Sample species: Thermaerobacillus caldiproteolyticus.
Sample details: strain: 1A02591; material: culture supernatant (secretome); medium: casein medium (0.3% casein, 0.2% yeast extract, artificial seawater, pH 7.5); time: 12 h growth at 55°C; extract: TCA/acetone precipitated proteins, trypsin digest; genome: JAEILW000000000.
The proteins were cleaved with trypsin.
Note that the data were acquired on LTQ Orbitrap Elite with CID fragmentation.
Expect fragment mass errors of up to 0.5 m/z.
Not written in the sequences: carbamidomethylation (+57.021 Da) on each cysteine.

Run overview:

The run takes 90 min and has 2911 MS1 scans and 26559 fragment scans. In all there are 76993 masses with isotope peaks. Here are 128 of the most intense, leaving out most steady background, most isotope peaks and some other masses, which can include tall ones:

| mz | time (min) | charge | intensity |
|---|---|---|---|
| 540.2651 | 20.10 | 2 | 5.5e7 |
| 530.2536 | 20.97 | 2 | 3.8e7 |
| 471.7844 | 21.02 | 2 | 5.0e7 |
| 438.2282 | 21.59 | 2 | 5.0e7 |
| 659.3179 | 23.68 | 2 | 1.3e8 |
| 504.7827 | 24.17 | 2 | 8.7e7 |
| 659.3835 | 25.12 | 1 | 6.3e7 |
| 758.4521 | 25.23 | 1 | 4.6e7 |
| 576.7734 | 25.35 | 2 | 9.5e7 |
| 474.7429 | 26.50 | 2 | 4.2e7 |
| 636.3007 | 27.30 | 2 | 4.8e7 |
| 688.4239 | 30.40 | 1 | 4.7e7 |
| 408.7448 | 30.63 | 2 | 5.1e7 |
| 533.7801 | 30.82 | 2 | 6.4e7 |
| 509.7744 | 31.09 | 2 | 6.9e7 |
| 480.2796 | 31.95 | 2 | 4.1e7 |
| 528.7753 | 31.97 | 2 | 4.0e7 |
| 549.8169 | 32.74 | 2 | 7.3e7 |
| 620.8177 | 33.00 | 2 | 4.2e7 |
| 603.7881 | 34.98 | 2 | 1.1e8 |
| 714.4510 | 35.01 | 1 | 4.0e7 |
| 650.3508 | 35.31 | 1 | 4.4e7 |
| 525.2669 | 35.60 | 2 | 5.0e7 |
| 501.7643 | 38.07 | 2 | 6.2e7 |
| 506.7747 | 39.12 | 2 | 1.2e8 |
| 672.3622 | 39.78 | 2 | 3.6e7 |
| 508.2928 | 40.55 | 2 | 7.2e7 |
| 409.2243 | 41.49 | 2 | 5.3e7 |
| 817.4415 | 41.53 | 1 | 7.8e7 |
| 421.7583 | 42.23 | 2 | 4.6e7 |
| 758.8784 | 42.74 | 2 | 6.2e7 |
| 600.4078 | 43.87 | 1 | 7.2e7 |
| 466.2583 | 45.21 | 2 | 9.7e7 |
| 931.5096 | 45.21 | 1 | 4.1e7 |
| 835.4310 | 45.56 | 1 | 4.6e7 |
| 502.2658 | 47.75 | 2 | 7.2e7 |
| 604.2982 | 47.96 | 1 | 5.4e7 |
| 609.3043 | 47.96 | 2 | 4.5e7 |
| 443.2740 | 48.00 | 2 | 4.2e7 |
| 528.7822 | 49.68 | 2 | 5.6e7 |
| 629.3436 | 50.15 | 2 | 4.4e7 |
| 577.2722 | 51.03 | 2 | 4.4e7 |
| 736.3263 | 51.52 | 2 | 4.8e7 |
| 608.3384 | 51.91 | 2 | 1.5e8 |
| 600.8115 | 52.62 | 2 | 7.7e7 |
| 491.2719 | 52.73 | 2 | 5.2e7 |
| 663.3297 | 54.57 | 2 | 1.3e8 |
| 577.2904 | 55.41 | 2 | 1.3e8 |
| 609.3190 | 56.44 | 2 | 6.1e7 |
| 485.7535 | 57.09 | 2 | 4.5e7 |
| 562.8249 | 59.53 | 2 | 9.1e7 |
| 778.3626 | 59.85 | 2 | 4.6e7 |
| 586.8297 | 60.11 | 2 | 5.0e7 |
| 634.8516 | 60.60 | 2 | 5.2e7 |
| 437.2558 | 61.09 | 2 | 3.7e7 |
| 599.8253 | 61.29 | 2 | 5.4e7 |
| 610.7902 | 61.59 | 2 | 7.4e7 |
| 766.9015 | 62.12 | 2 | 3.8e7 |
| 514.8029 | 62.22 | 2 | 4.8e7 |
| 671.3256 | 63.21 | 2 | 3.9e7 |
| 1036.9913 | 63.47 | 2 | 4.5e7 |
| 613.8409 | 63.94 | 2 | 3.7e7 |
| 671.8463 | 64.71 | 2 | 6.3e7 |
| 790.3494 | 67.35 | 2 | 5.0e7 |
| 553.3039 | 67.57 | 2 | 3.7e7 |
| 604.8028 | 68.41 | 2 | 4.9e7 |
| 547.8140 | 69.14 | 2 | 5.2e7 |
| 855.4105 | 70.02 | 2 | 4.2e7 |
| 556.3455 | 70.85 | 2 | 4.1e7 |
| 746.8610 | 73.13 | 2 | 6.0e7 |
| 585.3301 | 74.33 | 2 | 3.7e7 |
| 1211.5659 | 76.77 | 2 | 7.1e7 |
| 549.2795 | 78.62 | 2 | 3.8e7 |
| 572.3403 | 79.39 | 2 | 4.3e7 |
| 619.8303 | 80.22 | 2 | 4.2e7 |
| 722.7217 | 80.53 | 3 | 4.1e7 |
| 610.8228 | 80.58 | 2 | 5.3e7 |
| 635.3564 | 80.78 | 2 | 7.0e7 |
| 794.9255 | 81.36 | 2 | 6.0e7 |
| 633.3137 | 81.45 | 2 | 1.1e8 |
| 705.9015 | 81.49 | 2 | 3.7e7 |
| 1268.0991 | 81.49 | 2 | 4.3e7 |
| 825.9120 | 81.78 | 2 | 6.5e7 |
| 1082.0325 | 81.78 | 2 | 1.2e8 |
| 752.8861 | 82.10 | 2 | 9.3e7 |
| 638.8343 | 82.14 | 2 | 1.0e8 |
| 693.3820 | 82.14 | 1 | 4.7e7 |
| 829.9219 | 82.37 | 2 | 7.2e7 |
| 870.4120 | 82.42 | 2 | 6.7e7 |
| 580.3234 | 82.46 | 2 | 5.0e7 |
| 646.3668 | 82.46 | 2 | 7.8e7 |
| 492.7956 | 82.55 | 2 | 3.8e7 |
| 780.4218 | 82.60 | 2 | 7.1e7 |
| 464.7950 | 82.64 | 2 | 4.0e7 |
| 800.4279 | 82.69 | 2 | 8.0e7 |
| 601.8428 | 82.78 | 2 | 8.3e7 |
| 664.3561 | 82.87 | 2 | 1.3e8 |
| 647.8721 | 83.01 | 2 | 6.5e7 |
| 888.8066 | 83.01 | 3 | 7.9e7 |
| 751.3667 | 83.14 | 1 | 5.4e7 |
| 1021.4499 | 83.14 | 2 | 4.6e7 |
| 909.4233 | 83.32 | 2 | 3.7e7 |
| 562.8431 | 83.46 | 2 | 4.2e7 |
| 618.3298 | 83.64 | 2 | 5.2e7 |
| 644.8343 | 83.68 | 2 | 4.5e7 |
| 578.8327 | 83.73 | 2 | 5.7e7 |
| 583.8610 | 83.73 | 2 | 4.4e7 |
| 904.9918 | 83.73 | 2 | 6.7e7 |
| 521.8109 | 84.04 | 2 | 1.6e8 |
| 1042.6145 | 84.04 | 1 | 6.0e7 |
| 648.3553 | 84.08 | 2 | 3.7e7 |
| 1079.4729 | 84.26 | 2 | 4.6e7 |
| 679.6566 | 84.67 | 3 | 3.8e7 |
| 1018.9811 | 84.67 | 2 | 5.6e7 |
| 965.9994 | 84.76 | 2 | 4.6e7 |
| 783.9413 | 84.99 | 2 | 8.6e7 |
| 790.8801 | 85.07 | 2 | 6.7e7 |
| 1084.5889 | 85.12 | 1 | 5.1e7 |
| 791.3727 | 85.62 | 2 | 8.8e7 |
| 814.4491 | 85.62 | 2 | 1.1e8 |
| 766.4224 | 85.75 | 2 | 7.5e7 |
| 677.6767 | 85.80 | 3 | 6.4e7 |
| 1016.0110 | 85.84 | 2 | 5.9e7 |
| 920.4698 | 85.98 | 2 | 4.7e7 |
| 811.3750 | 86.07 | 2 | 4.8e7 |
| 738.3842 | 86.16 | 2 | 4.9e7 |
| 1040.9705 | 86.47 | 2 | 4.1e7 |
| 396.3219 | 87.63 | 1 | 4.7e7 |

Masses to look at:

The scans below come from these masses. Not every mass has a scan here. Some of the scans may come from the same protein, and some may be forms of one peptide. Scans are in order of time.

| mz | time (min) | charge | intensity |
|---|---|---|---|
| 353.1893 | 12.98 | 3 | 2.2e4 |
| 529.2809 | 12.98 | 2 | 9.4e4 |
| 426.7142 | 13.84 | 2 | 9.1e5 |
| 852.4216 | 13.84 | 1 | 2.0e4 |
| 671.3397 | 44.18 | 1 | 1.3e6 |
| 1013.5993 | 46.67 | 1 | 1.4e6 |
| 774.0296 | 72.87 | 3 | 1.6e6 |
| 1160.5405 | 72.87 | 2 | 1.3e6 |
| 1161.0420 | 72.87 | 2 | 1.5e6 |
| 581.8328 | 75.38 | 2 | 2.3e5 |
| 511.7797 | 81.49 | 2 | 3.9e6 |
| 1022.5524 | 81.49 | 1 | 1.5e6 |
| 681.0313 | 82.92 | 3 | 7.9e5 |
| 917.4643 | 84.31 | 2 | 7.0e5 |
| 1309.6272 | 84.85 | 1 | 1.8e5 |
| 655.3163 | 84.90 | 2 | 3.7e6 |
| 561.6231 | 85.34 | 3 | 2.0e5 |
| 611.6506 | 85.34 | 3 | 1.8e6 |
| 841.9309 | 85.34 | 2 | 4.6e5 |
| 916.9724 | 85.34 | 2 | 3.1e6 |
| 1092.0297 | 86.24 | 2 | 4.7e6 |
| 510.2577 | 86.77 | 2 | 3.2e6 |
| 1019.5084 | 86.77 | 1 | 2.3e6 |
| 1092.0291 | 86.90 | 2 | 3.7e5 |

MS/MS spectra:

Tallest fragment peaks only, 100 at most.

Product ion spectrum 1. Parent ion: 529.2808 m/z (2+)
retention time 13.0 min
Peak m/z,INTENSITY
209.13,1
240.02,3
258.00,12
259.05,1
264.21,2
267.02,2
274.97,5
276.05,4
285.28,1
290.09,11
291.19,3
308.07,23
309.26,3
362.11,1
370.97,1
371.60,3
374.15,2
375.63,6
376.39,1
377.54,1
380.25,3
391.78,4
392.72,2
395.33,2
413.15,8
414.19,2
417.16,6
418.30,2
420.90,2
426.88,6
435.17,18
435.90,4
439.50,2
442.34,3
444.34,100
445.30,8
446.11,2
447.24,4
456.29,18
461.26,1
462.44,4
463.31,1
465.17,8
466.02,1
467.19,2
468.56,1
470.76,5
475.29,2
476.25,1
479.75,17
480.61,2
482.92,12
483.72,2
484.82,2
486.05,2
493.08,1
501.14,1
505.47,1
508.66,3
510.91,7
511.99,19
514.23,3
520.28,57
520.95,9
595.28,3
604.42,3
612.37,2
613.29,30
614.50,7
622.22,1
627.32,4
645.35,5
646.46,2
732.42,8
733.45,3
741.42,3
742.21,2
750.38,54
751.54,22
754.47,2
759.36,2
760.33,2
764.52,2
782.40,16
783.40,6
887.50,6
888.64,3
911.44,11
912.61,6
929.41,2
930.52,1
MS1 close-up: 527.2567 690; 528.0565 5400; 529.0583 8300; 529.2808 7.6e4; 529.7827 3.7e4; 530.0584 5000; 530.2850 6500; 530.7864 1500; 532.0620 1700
Marked peaks: y3 = 413.15, y5 = 613.29, y6 = 750.38, y7 = 887.50, y7^2 = 444.34, y8^2 = 479.75, b3 = 308.07, b6 = 645.35, b7 = 782.40, b8 = 911.44, b8^2 = 456.29, y5-18 = 595.28, y6-18 = 732.42, y7-18^2 = 435.17, b3-18 = 290.09, b5-18 = 514.23, b6-18 = 627.32, precursor-18^2 = 520.28, y3 isotope = 414.19, b6 isotope = 646.46, y6 isotope = 751.54, b7 isotope = 783.40, y7 isotope = 888.64, b8 isotope = 912.61
Peptide call: VAHHSLHEK
How sure: almost certain

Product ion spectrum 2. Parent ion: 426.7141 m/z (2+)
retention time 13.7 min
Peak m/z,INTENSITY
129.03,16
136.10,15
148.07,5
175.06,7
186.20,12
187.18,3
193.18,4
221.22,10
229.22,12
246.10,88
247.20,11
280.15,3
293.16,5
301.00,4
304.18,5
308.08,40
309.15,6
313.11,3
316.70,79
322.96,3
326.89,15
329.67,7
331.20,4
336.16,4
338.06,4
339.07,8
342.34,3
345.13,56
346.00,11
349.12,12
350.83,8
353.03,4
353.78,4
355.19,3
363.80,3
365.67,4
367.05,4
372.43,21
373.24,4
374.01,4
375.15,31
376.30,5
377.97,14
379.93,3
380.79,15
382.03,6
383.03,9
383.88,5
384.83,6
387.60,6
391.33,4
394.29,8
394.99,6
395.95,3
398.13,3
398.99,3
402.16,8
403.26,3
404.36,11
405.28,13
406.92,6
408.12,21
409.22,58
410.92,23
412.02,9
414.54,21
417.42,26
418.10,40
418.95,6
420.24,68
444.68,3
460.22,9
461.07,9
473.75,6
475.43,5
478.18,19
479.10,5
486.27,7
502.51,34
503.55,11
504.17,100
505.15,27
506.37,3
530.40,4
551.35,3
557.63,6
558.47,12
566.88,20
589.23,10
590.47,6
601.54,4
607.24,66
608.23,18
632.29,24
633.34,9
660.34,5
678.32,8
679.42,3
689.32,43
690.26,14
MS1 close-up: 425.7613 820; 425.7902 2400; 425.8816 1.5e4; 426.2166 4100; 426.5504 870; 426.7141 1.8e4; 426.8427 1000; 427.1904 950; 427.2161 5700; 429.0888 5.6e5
Marked peaks: y1 = 175.06, y2 = 246.10, y3 = 375.15, y4 = 504.17, y5 = 632.29, y5^2 = 316.70, y6 = 689.32, y6^2 = 345.13, b3 = 349.12, b4 = 478.18, b5 = 607.24, b6 = 678.32, b3-18 = 331.20, b4-18 = 460.22, b5-18 = 589.23, b6-18 = 660.34, y3 isotope = 376.30, b4 isotope = 479.10, y4 isotope = 505.15, b5 isotope = 608.23, y5 isotope = 633.34, b6 isotope = 679.42, y6 isotope = 690.26
Peptide call: YGKEEAR
How sure: almost certain

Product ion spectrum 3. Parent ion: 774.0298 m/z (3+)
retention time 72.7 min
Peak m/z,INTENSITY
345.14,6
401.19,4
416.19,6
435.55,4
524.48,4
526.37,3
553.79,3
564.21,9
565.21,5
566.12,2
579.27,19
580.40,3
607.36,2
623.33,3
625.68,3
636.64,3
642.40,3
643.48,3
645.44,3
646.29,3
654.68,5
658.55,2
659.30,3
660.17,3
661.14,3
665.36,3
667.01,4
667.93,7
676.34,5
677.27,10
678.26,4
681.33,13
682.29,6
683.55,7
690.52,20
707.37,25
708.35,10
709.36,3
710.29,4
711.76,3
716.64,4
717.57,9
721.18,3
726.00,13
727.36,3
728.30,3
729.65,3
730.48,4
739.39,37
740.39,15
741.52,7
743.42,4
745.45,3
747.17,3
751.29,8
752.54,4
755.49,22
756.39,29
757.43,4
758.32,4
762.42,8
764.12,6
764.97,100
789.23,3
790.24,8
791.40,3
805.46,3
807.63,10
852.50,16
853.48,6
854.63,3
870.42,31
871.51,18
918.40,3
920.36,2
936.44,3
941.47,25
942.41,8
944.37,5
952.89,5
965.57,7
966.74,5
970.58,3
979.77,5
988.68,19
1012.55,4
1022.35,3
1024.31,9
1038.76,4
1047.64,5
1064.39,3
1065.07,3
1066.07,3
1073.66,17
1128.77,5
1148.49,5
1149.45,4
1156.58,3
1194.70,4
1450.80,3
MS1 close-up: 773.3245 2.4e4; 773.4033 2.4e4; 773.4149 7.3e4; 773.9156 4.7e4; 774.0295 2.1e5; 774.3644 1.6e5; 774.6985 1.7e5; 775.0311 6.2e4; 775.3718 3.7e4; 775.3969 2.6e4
Marked peaks: y3 = 345.14, y4 = 416.19, y5 = 579.27, y6 = 707.37, y7 = 870.42, y8 = 941.47, y9 = 1012.55, y10^2 = 564.21, b5 = 607.36, b8 = 936.44, b12^2 = 690.52, b13^2 = 726.00, b14^2 = 807.63, b17^2 = 988.68, b18^2 = 1024.31, b19^2 = 1073.66, y7-18 = 852.50, b6-17 = 677.27, b8-18 = 918.40, b12-18^2 = 681.33, y5 isotope = 580.40, b6-17 isotope = 678.26, y6 isotope = 708.35, y8 isotope = 942.41
Peptide call: EDFSKSELEENAAYQYAAVR
How sure: almost certain

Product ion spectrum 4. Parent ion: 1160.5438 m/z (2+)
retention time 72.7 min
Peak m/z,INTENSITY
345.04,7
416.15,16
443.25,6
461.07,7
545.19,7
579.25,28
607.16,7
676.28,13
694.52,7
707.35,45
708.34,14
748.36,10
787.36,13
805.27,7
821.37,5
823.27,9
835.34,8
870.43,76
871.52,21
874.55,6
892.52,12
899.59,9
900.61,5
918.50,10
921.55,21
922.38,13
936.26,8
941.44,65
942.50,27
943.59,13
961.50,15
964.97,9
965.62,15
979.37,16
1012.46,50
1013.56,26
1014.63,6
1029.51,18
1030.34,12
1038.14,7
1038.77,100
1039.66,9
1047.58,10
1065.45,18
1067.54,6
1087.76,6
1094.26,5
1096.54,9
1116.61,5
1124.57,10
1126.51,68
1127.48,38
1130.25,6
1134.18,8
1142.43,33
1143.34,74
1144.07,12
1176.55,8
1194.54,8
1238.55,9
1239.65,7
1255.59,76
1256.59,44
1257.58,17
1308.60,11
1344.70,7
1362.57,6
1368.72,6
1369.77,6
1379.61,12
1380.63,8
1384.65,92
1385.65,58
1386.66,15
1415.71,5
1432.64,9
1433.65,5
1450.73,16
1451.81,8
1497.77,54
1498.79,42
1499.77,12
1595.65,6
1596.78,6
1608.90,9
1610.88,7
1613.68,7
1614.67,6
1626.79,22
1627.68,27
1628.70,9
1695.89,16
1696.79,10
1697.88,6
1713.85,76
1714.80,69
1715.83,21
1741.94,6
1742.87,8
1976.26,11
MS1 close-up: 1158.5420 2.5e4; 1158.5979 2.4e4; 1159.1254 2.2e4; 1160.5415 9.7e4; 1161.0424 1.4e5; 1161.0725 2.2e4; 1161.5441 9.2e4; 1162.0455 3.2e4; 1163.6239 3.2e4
The same neutral mass as scan 3, at another charge and at about the same time. Recurring here: that scan's b5, b8, y4, y6, y7, y8 and y9.
Marked peaks: y4 = 416.15, y6 = 707.35, y7 = 870.43, y8 = 941.44, y9 = 1012.46, y10 = 1126.51, y11 = 1255.59, y12 = 1384.65, y13 = 1497.77, y14 = 1626.79, y15 = 1713.85, y16^2 = 921.55, y17^2 = 964.97, y18^2 = 1038.77, b5 = 607.16, b7 = 823.27, b8 = 936.26, b9 = 1065.45, b10 = 1194.54, b11 = 1308.60, b12 = 1379.61, b13 = 1450.73, b14 = 1613.68, b15 = 1741.94, y11-17 = 1238.55, y18-18^2 = 1029.51, b4-18 = 461.07, b6-18 = 676.28, b7-18 = 805.27, b8-18 = 918.50, b9-18 = 1047.58, b10-18 = 1176.55, b12-17 = 1362.57, b13-18 = 1432.64, b14-18 = 1595.65, y5 or a5 = 579.25, y6 isotope = 708.34, y7 isotope = 871.52, y8 isotope = 942.50, y9 isotope = 1013.56, y10 isotope = 1127.48, y11-17 isotope = 1239.65, y11 isotope = 1256.59, b12 isotope = 1380.63, y12 isotope = 1385.65, b13 isotope = 1451.81, y13 isotope = 1498.79, b14 isotope = 1614.67, y14 isotope = 1627.68, y15 isotope = 1714.80, b15 isotope = 1742.87
Peptide call: EDFSKSELEENAAYQYAAVR
How sure: almost certain

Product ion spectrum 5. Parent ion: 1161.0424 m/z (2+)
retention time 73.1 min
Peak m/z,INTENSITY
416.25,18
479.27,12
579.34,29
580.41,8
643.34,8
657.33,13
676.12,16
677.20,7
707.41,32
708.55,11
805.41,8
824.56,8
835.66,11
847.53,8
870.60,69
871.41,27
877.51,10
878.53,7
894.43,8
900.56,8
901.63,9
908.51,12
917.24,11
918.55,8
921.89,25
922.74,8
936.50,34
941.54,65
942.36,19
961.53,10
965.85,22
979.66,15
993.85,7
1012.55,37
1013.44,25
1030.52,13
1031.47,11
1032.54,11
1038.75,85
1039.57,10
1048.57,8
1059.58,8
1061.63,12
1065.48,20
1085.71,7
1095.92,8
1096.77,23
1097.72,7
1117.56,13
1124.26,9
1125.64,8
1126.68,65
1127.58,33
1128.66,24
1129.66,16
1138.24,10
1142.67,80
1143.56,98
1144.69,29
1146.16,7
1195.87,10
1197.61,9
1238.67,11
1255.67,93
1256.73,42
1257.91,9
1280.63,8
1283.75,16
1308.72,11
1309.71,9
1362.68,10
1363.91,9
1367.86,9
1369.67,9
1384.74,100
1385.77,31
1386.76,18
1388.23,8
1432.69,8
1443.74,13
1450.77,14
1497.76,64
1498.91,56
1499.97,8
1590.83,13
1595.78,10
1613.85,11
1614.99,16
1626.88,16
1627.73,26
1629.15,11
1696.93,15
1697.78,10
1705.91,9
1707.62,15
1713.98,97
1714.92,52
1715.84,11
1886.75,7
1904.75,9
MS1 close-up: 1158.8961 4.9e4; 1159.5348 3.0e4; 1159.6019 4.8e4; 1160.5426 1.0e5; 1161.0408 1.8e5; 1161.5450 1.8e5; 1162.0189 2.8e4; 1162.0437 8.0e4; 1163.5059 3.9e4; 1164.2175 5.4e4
Marked peaks: y4 = 416.25, y5 = 579.34, y6 = 707.41, y7 = 870.60, y8 = 941.54, y9 = 1012.55, y10 = 1126.68, y11 = 1255.67, y12 = 1384.74, y13 = 1497.76, y14 = 1626.88, y15 = 1713.98, y18^2 = 1038.75, b4 = 479.27, b8 = 936.50, b9 = 1065.48, b11 = 1308.72, b13 = 1450.77, b14 = 1613.85, b16 = 1904.75, y11-17 = 1238.67, b7-18 = 805.41, b8-18 = 918.55, b9-17 = 1048.57, b12-17 = 1362.68, b13-18 = 1432.69, b14-18 = 1595.78, b16-18 = 1886.75, a8 = 908.51, a11 = 1280.63, y5 isotope = 580.41, y6 isotope = 708.55, y7 isotope = 871.41, y8 isotope = 942.36, y9 isotope = 1013.44, y10 isotope = 1127.58, y11 isotope = 1256.73, b11 isotope = 1309.71, y12 isotope = 1385.77, y13 isotope = 1498.91, y15 isotope = 1714.92
Peptide call: EDFSKSELEENAAYQYAAVR selected as M+1
How sure: almost certain

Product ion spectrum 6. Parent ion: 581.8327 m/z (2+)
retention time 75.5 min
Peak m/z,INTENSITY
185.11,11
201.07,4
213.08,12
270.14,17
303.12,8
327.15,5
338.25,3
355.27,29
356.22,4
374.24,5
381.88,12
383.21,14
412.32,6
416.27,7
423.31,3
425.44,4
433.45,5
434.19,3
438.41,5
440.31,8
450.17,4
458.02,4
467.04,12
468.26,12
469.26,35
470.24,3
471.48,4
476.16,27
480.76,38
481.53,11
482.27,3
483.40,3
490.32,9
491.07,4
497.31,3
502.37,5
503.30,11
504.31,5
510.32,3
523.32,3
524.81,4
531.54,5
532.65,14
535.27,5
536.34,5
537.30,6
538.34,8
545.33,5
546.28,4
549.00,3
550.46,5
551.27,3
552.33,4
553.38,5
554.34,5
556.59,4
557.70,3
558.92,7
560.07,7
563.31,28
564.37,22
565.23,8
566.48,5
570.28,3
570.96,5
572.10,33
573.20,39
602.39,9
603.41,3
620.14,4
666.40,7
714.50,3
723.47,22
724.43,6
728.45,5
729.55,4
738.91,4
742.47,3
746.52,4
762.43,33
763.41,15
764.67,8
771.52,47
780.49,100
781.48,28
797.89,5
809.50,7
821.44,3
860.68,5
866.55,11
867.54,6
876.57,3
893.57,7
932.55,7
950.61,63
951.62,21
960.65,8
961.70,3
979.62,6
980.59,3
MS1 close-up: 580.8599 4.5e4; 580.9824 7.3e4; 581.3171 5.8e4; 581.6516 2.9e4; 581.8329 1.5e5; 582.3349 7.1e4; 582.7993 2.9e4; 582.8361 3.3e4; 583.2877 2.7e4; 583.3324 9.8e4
Marked peaks: y3 = 303.12, y4 = 416.27, y6 = 666.40, y7 = 723.47, y8 = 780.49, y9 = 893.57, y10 = 950.61, y10^2 = 476.16, y11^2 = 532.65, b2 = 213.08, b3 = 270.14, b4 = 383.21, b5 = 440.31, b6 = 497.31, y8-18^2 = 381.88, y10-18 = 932.55, a2 = 185.11, a4 = 355.27, a5 = 412.32, precursor-18^2 = 573.20, y7 isotope = 724.43, y8 isotope = 781.48, y10 isotope = 951.62
Peptide call: VIGIGGSYLGAR
How sure: almost certain

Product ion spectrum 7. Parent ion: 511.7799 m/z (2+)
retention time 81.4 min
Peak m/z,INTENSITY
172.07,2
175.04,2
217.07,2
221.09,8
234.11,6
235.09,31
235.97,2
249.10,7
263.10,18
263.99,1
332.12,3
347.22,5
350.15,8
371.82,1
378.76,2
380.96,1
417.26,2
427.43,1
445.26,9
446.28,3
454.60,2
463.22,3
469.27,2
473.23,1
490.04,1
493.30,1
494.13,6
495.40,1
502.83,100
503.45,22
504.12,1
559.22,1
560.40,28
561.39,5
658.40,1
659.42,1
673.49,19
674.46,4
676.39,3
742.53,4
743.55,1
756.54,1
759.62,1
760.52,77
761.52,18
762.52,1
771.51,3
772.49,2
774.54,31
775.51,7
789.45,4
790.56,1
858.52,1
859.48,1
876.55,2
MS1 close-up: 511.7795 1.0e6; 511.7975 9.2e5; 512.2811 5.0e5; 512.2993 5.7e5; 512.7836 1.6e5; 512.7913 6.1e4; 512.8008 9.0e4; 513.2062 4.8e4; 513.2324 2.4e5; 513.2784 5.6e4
Marked peaks: y2 = 234.11, y3 = 347.22, y5 = 560.40, y6 = 673.49, y7 = 760.52, b2 = 263.10, b3 = 350.15, b4 = 463.22, b6 = 676.39, b7 = 789.45, b8 = 876.55, y7-18 = 742.53, b3-18 = 332.12, b4-18 = 445.26, b7-18 = 771.51, a2 = 235.09, precursor-18^2 = 502.83, y5 isotope = 561.39, y6 isotope = 674.46, y7-18 isotope = 743.55, y7 isotope = 761.52, b7 isotope = 790.56
Peptide call: DFSINVISK
How sure: almost certain

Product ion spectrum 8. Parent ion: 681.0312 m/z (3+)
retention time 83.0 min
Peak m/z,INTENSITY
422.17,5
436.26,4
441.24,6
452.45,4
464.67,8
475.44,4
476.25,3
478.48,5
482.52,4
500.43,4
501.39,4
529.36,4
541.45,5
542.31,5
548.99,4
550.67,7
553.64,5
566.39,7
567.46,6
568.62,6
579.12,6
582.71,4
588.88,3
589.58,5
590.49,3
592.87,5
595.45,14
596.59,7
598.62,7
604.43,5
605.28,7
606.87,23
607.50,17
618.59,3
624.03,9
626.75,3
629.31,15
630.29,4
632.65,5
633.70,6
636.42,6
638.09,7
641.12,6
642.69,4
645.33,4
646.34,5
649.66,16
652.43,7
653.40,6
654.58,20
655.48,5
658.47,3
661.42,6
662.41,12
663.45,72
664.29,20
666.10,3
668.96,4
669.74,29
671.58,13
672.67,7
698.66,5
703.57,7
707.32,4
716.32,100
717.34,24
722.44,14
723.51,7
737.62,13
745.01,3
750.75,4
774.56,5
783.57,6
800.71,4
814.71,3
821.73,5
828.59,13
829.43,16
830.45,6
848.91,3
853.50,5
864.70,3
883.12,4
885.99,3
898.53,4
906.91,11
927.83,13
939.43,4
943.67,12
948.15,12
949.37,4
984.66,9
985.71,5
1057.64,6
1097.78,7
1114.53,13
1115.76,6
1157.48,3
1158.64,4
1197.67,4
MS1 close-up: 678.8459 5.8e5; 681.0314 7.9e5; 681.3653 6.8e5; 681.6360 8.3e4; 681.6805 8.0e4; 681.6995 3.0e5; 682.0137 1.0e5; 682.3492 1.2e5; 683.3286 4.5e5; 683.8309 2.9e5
Marked peaks: y3 = 441.24, y4 = 542.31, y5 = 629.31, y6 = 716.32, y7 = 829.43, y9 = 1057.64, y10 = 1114.53, y11^2 = 607.50, y13^2 = 737.62, y16^2 = 906.91, b7 = 828.59, b9 = 984.66, b11^2 = 606.87, b12^2 = 663.45, b12-18^2 = 654.58, b17^2 or y17-18^2 = 948.15, y5 isotope = 630.29, y6 isotope = 717.34, y7 isotope = 830.45, b9 isotope = 985.71
Peptide call: KTPQIIFVGNNISSTYMK
How sure: almost certain

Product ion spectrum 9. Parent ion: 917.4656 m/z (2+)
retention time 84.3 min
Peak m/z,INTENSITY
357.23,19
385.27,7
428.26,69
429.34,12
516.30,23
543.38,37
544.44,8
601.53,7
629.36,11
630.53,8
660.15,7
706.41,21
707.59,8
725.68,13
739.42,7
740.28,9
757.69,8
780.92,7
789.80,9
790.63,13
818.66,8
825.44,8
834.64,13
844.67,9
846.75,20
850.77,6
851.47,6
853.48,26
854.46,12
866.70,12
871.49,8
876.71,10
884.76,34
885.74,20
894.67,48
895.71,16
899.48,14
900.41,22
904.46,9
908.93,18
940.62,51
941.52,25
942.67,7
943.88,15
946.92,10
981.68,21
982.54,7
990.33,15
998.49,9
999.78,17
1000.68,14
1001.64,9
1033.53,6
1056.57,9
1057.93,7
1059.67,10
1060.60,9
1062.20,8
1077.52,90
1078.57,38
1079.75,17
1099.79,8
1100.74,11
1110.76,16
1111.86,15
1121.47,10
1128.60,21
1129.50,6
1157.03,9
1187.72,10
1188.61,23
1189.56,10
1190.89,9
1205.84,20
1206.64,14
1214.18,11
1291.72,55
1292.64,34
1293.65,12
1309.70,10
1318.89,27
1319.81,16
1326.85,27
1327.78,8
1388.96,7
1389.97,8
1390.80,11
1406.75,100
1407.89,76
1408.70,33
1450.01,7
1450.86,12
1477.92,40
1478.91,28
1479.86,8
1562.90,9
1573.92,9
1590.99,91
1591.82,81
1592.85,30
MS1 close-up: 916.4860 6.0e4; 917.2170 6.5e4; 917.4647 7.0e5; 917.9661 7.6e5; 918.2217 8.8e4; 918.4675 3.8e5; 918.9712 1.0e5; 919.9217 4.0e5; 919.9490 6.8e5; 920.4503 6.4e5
Marked peaks: y4 = 428.26, y5 = 543.38, y6 = 706.41, y7 = 853.48, y8 = 940.62, y9 = 1077.52, y10 = 1205.84, y11 = 1318.89, y11^2 = 660.15, y12 = 1450.01, y12^2 = 725.68, y14^2 = 846.75, b4 = 385.27, b5 = 516.30, b6 = 629.36, b7 = 757.69, b8 = 894.67, b9 = 981.68, b10 = 1128.60, b11 = 1291.72, b12 = 1406.75, b13 = 1477.92, b14 = 1590.99, y10-18 = 1187.72, b7-18 = 739.42, b10-18 = 1110.76, b14-17 = 1573.92, a6 = 601.53, y3 or a4 = 357.23, y4 isotope = 429.34, y5 isotope = 544.44, y6 isotope = 707.59, y7 isotope = 854.46, b8 isotope = 895.71, y8 isotope = 941.52, b9 isotope = 982.54, y9 isotope = 1078.57, b10 isotope = 1129.50, b11 isotope = 1292.64, y11 isotope = 1319.81, b12 isotope = 1407.89, b13 isotope = 1478.91, b14 isotope = 1591.82
Peptide call: AAIEMLQHSFYN[Deamidated]ALPK
How sure: almost certain

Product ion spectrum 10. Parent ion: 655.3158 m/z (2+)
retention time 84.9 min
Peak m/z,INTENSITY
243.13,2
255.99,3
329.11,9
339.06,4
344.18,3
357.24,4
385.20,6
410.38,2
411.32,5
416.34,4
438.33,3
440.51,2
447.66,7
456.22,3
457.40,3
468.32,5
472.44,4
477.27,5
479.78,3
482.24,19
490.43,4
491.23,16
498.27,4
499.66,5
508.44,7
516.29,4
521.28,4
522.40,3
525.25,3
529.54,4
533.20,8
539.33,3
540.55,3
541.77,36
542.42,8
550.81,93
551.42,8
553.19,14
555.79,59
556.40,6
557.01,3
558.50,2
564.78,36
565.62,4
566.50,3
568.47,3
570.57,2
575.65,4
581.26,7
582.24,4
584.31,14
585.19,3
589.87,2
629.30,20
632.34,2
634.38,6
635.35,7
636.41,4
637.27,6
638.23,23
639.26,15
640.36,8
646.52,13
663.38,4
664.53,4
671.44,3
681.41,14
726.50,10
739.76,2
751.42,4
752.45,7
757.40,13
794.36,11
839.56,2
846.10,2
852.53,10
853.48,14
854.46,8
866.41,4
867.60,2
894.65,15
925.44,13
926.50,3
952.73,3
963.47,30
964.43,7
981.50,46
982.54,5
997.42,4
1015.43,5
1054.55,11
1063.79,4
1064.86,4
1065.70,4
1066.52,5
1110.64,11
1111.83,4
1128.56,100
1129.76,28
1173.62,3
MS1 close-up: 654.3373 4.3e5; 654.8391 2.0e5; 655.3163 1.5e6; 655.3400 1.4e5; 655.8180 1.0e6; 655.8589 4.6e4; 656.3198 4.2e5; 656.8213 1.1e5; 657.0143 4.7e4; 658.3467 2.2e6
Relative to scan 9, the neutral mass is about 524.30 Da lighter. The peaks in common include scan 9's b4, b5, b6, b7, b9 and b10. Shifted by that mass: that scan's y7 to 329.11 (y2 here), y8 to 416.34 (y3 here), y9 to 553.19 (y4 here), y10 to 681.41 (y5 here), y11 to 794.36 (y6 here).
Marked peaks: y2 = 329.11, y3 = 416.34, y4 = 553.19, y5 = 681.41, y6 = 794.36, y7 = 925.44, y8 = 1054.55, y9^2 = 584.31, b4 = 385.20, b5 = 516.29, b6 = 629.30, b7 = 757.40, b9 = 981.50, b9^2 = 491.23, b10 = 1128.56, b10^2 = 564.78, y5-18 = 663.38, b5-18 = 498.27, b9-18 = 963.47, b10-18 = 1110.64, b10-18^2 = 555.79, a4 = 357.24, precursor-18^2 = 646.52, y7 isotope = 926.50, b9 isotope = 982.54, b10-18 isotope = 1111.83, b10 isotope = 1129.76
Peptide call: AAIEMLQHSFY
How sure: almost certain

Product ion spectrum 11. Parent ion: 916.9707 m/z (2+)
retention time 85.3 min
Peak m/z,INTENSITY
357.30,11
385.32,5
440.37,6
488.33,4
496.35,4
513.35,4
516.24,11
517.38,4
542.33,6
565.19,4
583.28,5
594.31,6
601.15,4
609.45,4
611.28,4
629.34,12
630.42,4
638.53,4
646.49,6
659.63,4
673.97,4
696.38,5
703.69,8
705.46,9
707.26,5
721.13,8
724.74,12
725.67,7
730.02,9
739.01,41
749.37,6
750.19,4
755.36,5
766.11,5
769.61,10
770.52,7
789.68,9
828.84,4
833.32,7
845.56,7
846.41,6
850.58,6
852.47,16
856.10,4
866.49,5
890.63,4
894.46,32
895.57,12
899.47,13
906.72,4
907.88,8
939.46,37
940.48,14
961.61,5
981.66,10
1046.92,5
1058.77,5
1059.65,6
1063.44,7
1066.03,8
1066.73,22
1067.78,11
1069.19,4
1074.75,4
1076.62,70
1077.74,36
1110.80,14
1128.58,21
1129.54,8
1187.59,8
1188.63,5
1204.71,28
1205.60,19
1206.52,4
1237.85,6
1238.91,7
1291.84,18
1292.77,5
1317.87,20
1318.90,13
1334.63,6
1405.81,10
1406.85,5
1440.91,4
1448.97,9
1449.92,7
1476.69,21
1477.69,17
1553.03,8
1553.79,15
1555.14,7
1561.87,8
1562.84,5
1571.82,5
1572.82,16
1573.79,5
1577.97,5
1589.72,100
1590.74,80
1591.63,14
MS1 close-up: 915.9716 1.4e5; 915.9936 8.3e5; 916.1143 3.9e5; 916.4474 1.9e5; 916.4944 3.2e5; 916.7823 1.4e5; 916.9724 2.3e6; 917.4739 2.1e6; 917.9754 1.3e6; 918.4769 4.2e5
Relative to scan 9, the neutral mass is about 0.99 Da lighter. Recurring here: scan 9's b4, b5, b6, b8 and b10.
Marked peaks: y3 = 357.30, y5 = 542.33, y6 = 705.46, y7 = 852.47, y8 = 939.46, y9 = 1076.62, y10 = 1204.71, y11 = 1317.87, y13^2 = 789.68, b4 = 385.32, b5 = 516.24, b6 = 629.34, b8 = 894.46, b10 = 1128.58, b12 = 1405.81, b13 = 1476.69, b13^2 = 739.01, b14 = 1589.72, y10-17 = 1187.59, b6-18 = 611.28, b14-18 = 1571.82, b14-17 = 1572.82, a5 = 488.33, a8 = 866.49, b5 isotope = 517.38, b6 isotope = 630.42, b8 isotope = 895.57, y8 isotope = 940.48, y9 isotope = 1077.74, b10 isotope = 1129.54, y10-17 isotope = 1188.63, y10 isotope = 1205.60, y11 isotope = 1318.90, b12 isotope = 1406.85, b13 isotope = 1477.69, b14-17 isotope = 1573.79, b14 isotope = 1590.74
Peptide call: AAIEMLQHSFYNALPK
How sure: almost certain

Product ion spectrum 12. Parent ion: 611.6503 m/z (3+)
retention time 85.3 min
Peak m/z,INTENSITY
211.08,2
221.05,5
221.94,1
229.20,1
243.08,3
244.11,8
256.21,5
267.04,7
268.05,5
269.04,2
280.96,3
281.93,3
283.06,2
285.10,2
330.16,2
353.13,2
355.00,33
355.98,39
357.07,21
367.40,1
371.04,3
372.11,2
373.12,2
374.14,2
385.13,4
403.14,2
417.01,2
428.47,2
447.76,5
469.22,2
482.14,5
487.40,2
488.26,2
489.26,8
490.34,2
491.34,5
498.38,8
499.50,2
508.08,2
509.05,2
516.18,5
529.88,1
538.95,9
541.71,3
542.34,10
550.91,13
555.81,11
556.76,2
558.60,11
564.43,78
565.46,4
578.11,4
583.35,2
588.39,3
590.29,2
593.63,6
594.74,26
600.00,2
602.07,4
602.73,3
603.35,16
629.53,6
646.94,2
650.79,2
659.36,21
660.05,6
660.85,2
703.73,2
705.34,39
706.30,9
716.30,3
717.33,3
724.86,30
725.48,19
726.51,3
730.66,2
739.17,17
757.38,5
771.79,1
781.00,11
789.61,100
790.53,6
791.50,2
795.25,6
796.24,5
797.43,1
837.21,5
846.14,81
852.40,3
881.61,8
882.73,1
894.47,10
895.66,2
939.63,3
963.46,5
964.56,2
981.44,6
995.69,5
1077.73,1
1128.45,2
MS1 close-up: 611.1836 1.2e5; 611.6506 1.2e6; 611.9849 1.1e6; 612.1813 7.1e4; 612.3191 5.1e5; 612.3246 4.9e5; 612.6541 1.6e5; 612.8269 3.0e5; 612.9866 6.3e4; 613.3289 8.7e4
Same neutral mass as scan 11, in a different charge state and at about the same time. Recurring here: scan 11's b5, b8, b10, y5, y6, y7, y8 and y13^2.
Marked peaks: y2 = 244.11, y5 = 542.34, y6 = 705.34, y7 = 852.40, y8 = 939.63, y9^2 = 538.95, y10^2 = 602.73, y11^2 = 659.36, y12^2 = 724.86, y13^2 = 789.61, y14^2 = 846.14, y14^3 = 564.43, y15^2 = 881.61, b3 = 256.21, b4 = 385.13, b5 = 516.18, b7 = 757.38, b8 = 894.47, b8^2 = 447.76, b9 = 981.44, b9^2 = 491.34, b10 = 1128.45, b9-18 = 963.46, b10-18^2 = 555.81, y14-18^3 or y14-17^3 = 558.60, b13^2 or b7-18 = 739.17, y6 isotope = 706.30, b8 isotope = 895.66, b9-18 isotope = 964.56
Peptide call: AAIEMLQHSFYNALPK
How sure: almost certain

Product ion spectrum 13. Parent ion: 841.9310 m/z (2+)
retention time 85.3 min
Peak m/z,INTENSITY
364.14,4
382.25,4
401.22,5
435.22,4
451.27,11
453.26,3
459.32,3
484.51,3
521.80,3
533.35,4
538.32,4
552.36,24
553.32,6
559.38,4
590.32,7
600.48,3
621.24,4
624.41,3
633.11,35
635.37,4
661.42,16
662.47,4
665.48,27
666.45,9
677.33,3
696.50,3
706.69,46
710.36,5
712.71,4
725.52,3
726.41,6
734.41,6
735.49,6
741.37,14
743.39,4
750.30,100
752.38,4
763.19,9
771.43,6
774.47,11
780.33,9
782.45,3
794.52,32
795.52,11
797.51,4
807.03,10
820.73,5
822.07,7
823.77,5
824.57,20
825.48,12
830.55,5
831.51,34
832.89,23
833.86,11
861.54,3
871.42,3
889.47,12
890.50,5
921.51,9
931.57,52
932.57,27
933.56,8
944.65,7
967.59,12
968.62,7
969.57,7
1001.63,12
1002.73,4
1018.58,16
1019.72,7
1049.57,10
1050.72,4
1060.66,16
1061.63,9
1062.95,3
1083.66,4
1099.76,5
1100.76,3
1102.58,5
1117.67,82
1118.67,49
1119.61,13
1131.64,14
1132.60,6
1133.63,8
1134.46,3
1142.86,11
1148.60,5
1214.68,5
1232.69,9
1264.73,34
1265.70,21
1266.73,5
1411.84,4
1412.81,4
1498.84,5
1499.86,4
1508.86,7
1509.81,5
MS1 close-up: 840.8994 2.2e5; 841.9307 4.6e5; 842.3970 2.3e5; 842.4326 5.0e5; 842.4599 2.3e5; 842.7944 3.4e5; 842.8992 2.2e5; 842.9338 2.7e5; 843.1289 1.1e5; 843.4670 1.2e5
Marked peaks: y3 = 451.27, y4 = 552.36, y5 = 665.48, y6 = 794.52, y7 = 931.57, y8 = 1060.66, y9 = 1117.67, y9^2 = 559.38, y10 = 1264.73, y10^2 = 633.11, y11 = 1411.84, y11^2 = 706.69, y12 = 1498.84, y12^2 = 750.30, b7 = 752.38, b8 = 889.47, b9 = 1018.58, b10 = 1131.64, b11 = 1232.69, b13 = 1508.86, b4-18 = 401.22, b7-18 = 734.41, b8-18 = 871.42, b11-18 = 1214.68, a5 = 538.32, a8 = 861.54, precursor-18^2 = 832.89, y4 isotope = 553.32, y5 isotope = 666.45, y6 isotope = 795.52, b8 isotope = 890.50, y7 isotope = 932.57, b9 isotope = 1019.72, y8 isotope = 1061.63, y9 isotope = 1118.67, b10 isotope = 1132.60, y10 isotope = 1265.70, y11 isotope = 1412.81, y12 isotope = 1499.86, b13 isotope = 1509.81
Peptide call: ALSFFGEHELTYLR
How sure: almost certain

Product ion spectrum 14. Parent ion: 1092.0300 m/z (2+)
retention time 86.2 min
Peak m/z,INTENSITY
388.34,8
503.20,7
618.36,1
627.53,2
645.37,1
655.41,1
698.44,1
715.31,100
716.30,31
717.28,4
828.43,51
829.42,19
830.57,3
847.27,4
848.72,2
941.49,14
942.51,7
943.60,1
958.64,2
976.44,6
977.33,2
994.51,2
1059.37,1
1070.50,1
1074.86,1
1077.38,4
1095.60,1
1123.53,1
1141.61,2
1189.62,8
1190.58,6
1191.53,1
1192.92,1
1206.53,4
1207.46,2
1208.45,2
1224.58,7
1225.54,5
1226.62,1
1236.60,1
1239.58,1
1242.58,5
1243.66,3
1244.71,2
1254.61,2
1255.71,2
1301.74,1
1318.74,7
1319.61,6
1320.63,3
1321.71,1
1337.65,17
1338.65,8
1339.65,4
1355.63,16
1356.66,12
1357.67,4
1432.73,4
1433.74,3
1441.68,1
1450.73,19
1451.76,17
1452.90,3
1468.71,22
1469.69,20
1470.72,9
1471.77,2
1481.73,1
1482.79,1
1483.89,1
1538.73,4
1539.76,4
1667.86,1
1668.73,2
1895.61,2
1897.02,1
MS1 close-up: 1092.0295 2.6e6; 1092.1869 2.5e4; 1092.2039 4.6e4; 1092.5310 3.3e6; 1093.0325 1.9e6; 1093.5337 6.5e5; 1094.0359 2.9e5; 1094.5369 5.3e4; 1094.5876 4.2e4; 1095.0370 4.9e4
Marked peaks: y4 = 388.34, y5 = 503.20, y7 = 715.31, y8 = 828.43, y9 = 941.49, y11 = 1189.62, y12 = 1318.74, y14 = 1538.73, b11 = 1242.58, b12 = 1355.63, b13 = 1468.71, b8-18 = 847.27, b9-18 = 976.44, b10-18 = 1077.38, b11-18 = 1224.58, b12-18 = 1337.65, b13-18 = 1450.73, y7 isotope = 716.30, y8 isotope = 829.42, y9 isotope = 942.51, b9-18 isotope = 977.33, y11 isotope = 1190.58, b11 isotope = 1243.66, y12 isotope = 1319.61, b12 isotope = 1356.66, b13-18 isotope = 1451.76, b13 isotope = 1469.69, y14 isotope = 1539.76
Peptide call: TLATEEGYETFIIPDDVGGR
How sure: almost certain

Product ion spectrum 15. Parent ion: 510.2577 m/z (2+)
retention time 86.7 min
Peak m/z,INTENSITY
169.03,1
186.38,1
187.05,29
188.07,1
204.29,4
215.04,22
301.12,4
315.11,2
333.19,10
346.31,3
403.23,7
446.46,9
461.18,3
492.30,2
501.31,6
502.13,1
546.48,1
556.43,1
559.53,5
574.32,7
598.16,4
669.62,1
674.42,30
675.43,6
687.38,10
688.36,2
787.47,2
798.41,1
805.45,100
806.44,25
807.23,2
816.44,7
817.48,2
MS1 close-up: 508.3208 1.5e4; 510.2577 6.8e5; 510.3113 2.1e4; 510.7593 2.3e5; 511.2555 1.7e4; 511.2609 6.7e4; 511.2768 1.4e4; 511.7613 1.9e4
Marked peaks: y2 = 204.29, y3 = 333.19, y4 = 446.46, y5 = 559.53, y6 = 674.42, y7 = 805.45, y7^2 = 403.23, b2 = 215.04, b3 = 346.31, b4 = 461.18, b5 = 574.32, b6 = 687.38, b7 = 816.44, y7-18 = 787.47, b7-18 = 798.41, a2 or y2-17 = 187.05, precursor-18^2 = 501.31, y6 isotope = 675.43, b6 isotope = 688.36, y7 isotope = 806.44, b7 isotope = 817.48
Peptide call: DVMDLLEGK
How sure: almost certain

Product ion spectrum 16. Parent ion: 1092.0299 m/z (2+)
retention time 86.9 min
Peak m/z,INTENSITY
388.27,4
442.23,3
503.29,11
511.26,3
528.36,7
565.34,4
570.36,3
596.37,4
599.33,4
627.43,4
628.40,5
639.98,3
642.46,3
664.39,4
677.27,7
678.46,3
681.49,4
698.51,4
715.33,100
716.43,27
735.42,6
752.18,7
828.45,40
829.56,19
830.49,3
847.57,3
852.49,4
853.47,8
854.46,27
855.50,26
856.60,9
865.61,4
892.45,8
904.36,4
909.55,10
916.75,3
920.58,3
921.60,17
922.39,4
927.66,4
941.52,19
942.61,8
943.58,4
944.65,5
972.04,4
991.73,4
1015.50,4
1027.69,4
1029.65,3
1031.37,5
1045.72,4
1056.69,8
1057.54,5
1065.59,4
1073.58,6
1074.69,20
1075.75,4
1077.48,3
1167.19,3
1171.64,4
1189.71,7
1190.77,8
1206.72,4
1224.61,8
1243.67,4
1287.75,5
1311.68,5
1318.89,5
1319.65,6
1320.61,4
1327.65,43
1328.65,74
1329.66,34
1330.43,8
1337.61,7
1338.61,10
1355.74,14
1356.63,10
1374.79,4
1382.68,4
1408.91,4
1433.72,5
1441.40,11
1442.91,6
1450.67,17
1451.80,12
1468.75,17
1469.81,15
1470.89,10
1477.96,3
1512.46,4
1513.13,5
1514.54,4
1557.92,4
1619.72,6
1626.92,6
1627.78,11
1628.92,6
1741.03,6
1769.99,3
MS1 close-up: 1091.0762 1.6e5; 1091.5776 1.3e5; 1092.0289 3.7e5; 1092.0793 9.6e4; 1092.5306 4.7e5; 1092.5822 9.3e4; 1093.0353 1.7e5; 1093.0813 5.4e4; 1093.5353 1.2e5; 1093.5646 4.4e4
Same precursor as scan 14. Recurring here: scan 14's b12, b13, y4, y5, y7, y8, y9 and y11.
Marked peaks: y4 = 388.27, y5 = 503.29, y7 = 715.33, y8 = 828.45, y9 = 941.52, y11 = 1189.71, b12 = 1355.74, b13 = 1468.75, y11-18 = 1171.64, b6-18 = 627.43, b10-18 = 1077.48, b11-18 = 1224.61, b12-18 = 1337.61, b12-17 = 1338.61, b13-18 = 1450.67, a12 = 1327.65, y7 isotope = 716.43, y8 isotope = 829.56, y9 isotope = 942.61, b12 isotope = 1356.63, b13-18 isotope = 1451.80, b13 isotope = 1469.81
Peptide call: TLATEEGYETFIIPDDVGGR
How sure: highly likely

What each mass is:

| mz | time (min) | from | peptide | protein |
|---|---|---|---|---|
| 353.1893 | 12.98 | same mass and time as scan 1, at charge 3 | VAHHSLHEK | pgi |
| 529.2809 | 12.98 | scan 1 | VAHHSLHEK | pgi |
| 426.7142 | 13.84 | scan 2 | YGKEEAR | pgi |
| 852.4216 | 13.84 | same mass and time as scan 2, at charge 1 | YGKEEAR | pgi |
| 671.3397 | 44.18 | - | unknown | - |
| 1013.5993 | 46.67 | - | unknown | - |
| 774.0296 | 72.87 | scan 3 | EDFSKSELEENAAYQYAAVR | pgi |
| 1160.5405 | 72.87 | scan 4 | EDFSKSELEENAAYQYAAVR | pgi |
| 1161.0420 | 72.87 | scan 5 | EDFSKSELEENAAYQYAAVR selected as M+1 | pgi |
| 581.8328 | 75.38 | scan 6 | VIGIGGSYLGAR | pgi |
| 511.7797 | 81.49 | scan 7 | DFSINVISK | pgi |
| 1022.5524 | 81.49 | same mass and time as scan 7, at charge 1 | DFSINVISK | pgi |
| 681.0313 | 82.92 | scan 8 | KTPQIIFVGNNISSTYMK | pgi |
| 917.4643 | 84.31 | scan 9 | AAIEMLQHSFYN[Deamidated]ALPK | pgi |
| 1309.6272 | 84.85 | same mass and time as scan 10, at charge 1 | AAIEMLQHSFY | pgi |
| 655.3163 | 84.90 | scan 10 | AAIEMLQHSFY | pgi |
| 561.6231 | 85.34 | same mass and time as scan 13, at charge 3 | ALSFFGEHELTYLR | pgi |
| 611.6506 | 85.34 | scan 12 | AAIEMLQHSFYNALPK | pgi |
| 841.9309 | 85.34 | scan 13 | ALSFFGEHELTYLR | pgi |
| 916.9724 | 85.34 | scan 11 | AAIEMLQHSFYNALPK | pgi |
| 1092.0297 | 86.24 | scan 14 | TLATEEGYETFIIPDDVGGR | pgi |
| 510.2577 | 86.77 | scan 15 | DVMDLLEGK | pgi |
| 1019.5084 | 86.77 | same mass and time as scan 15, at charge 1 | DVMDLLEGK | pgi |
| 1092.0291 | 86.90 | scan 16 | TLATEEGYETFIIPDDVGGR | pgi |

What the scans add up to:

- Scans 1, 2, 3, 4, 5, 6, 7, 8, 9, 10, 11, 12, 13, 14, 15 and 16: 11 peptides of Glucose-6-phosphate isomerase (pgi, A0A7W0BZ26, Thermaerobacillus caldiproteolyticus). These scans cover residues 11-24, 29-37, 78-105, 109-144, 166-172, 188-207 and 238-257 of its 449 residues.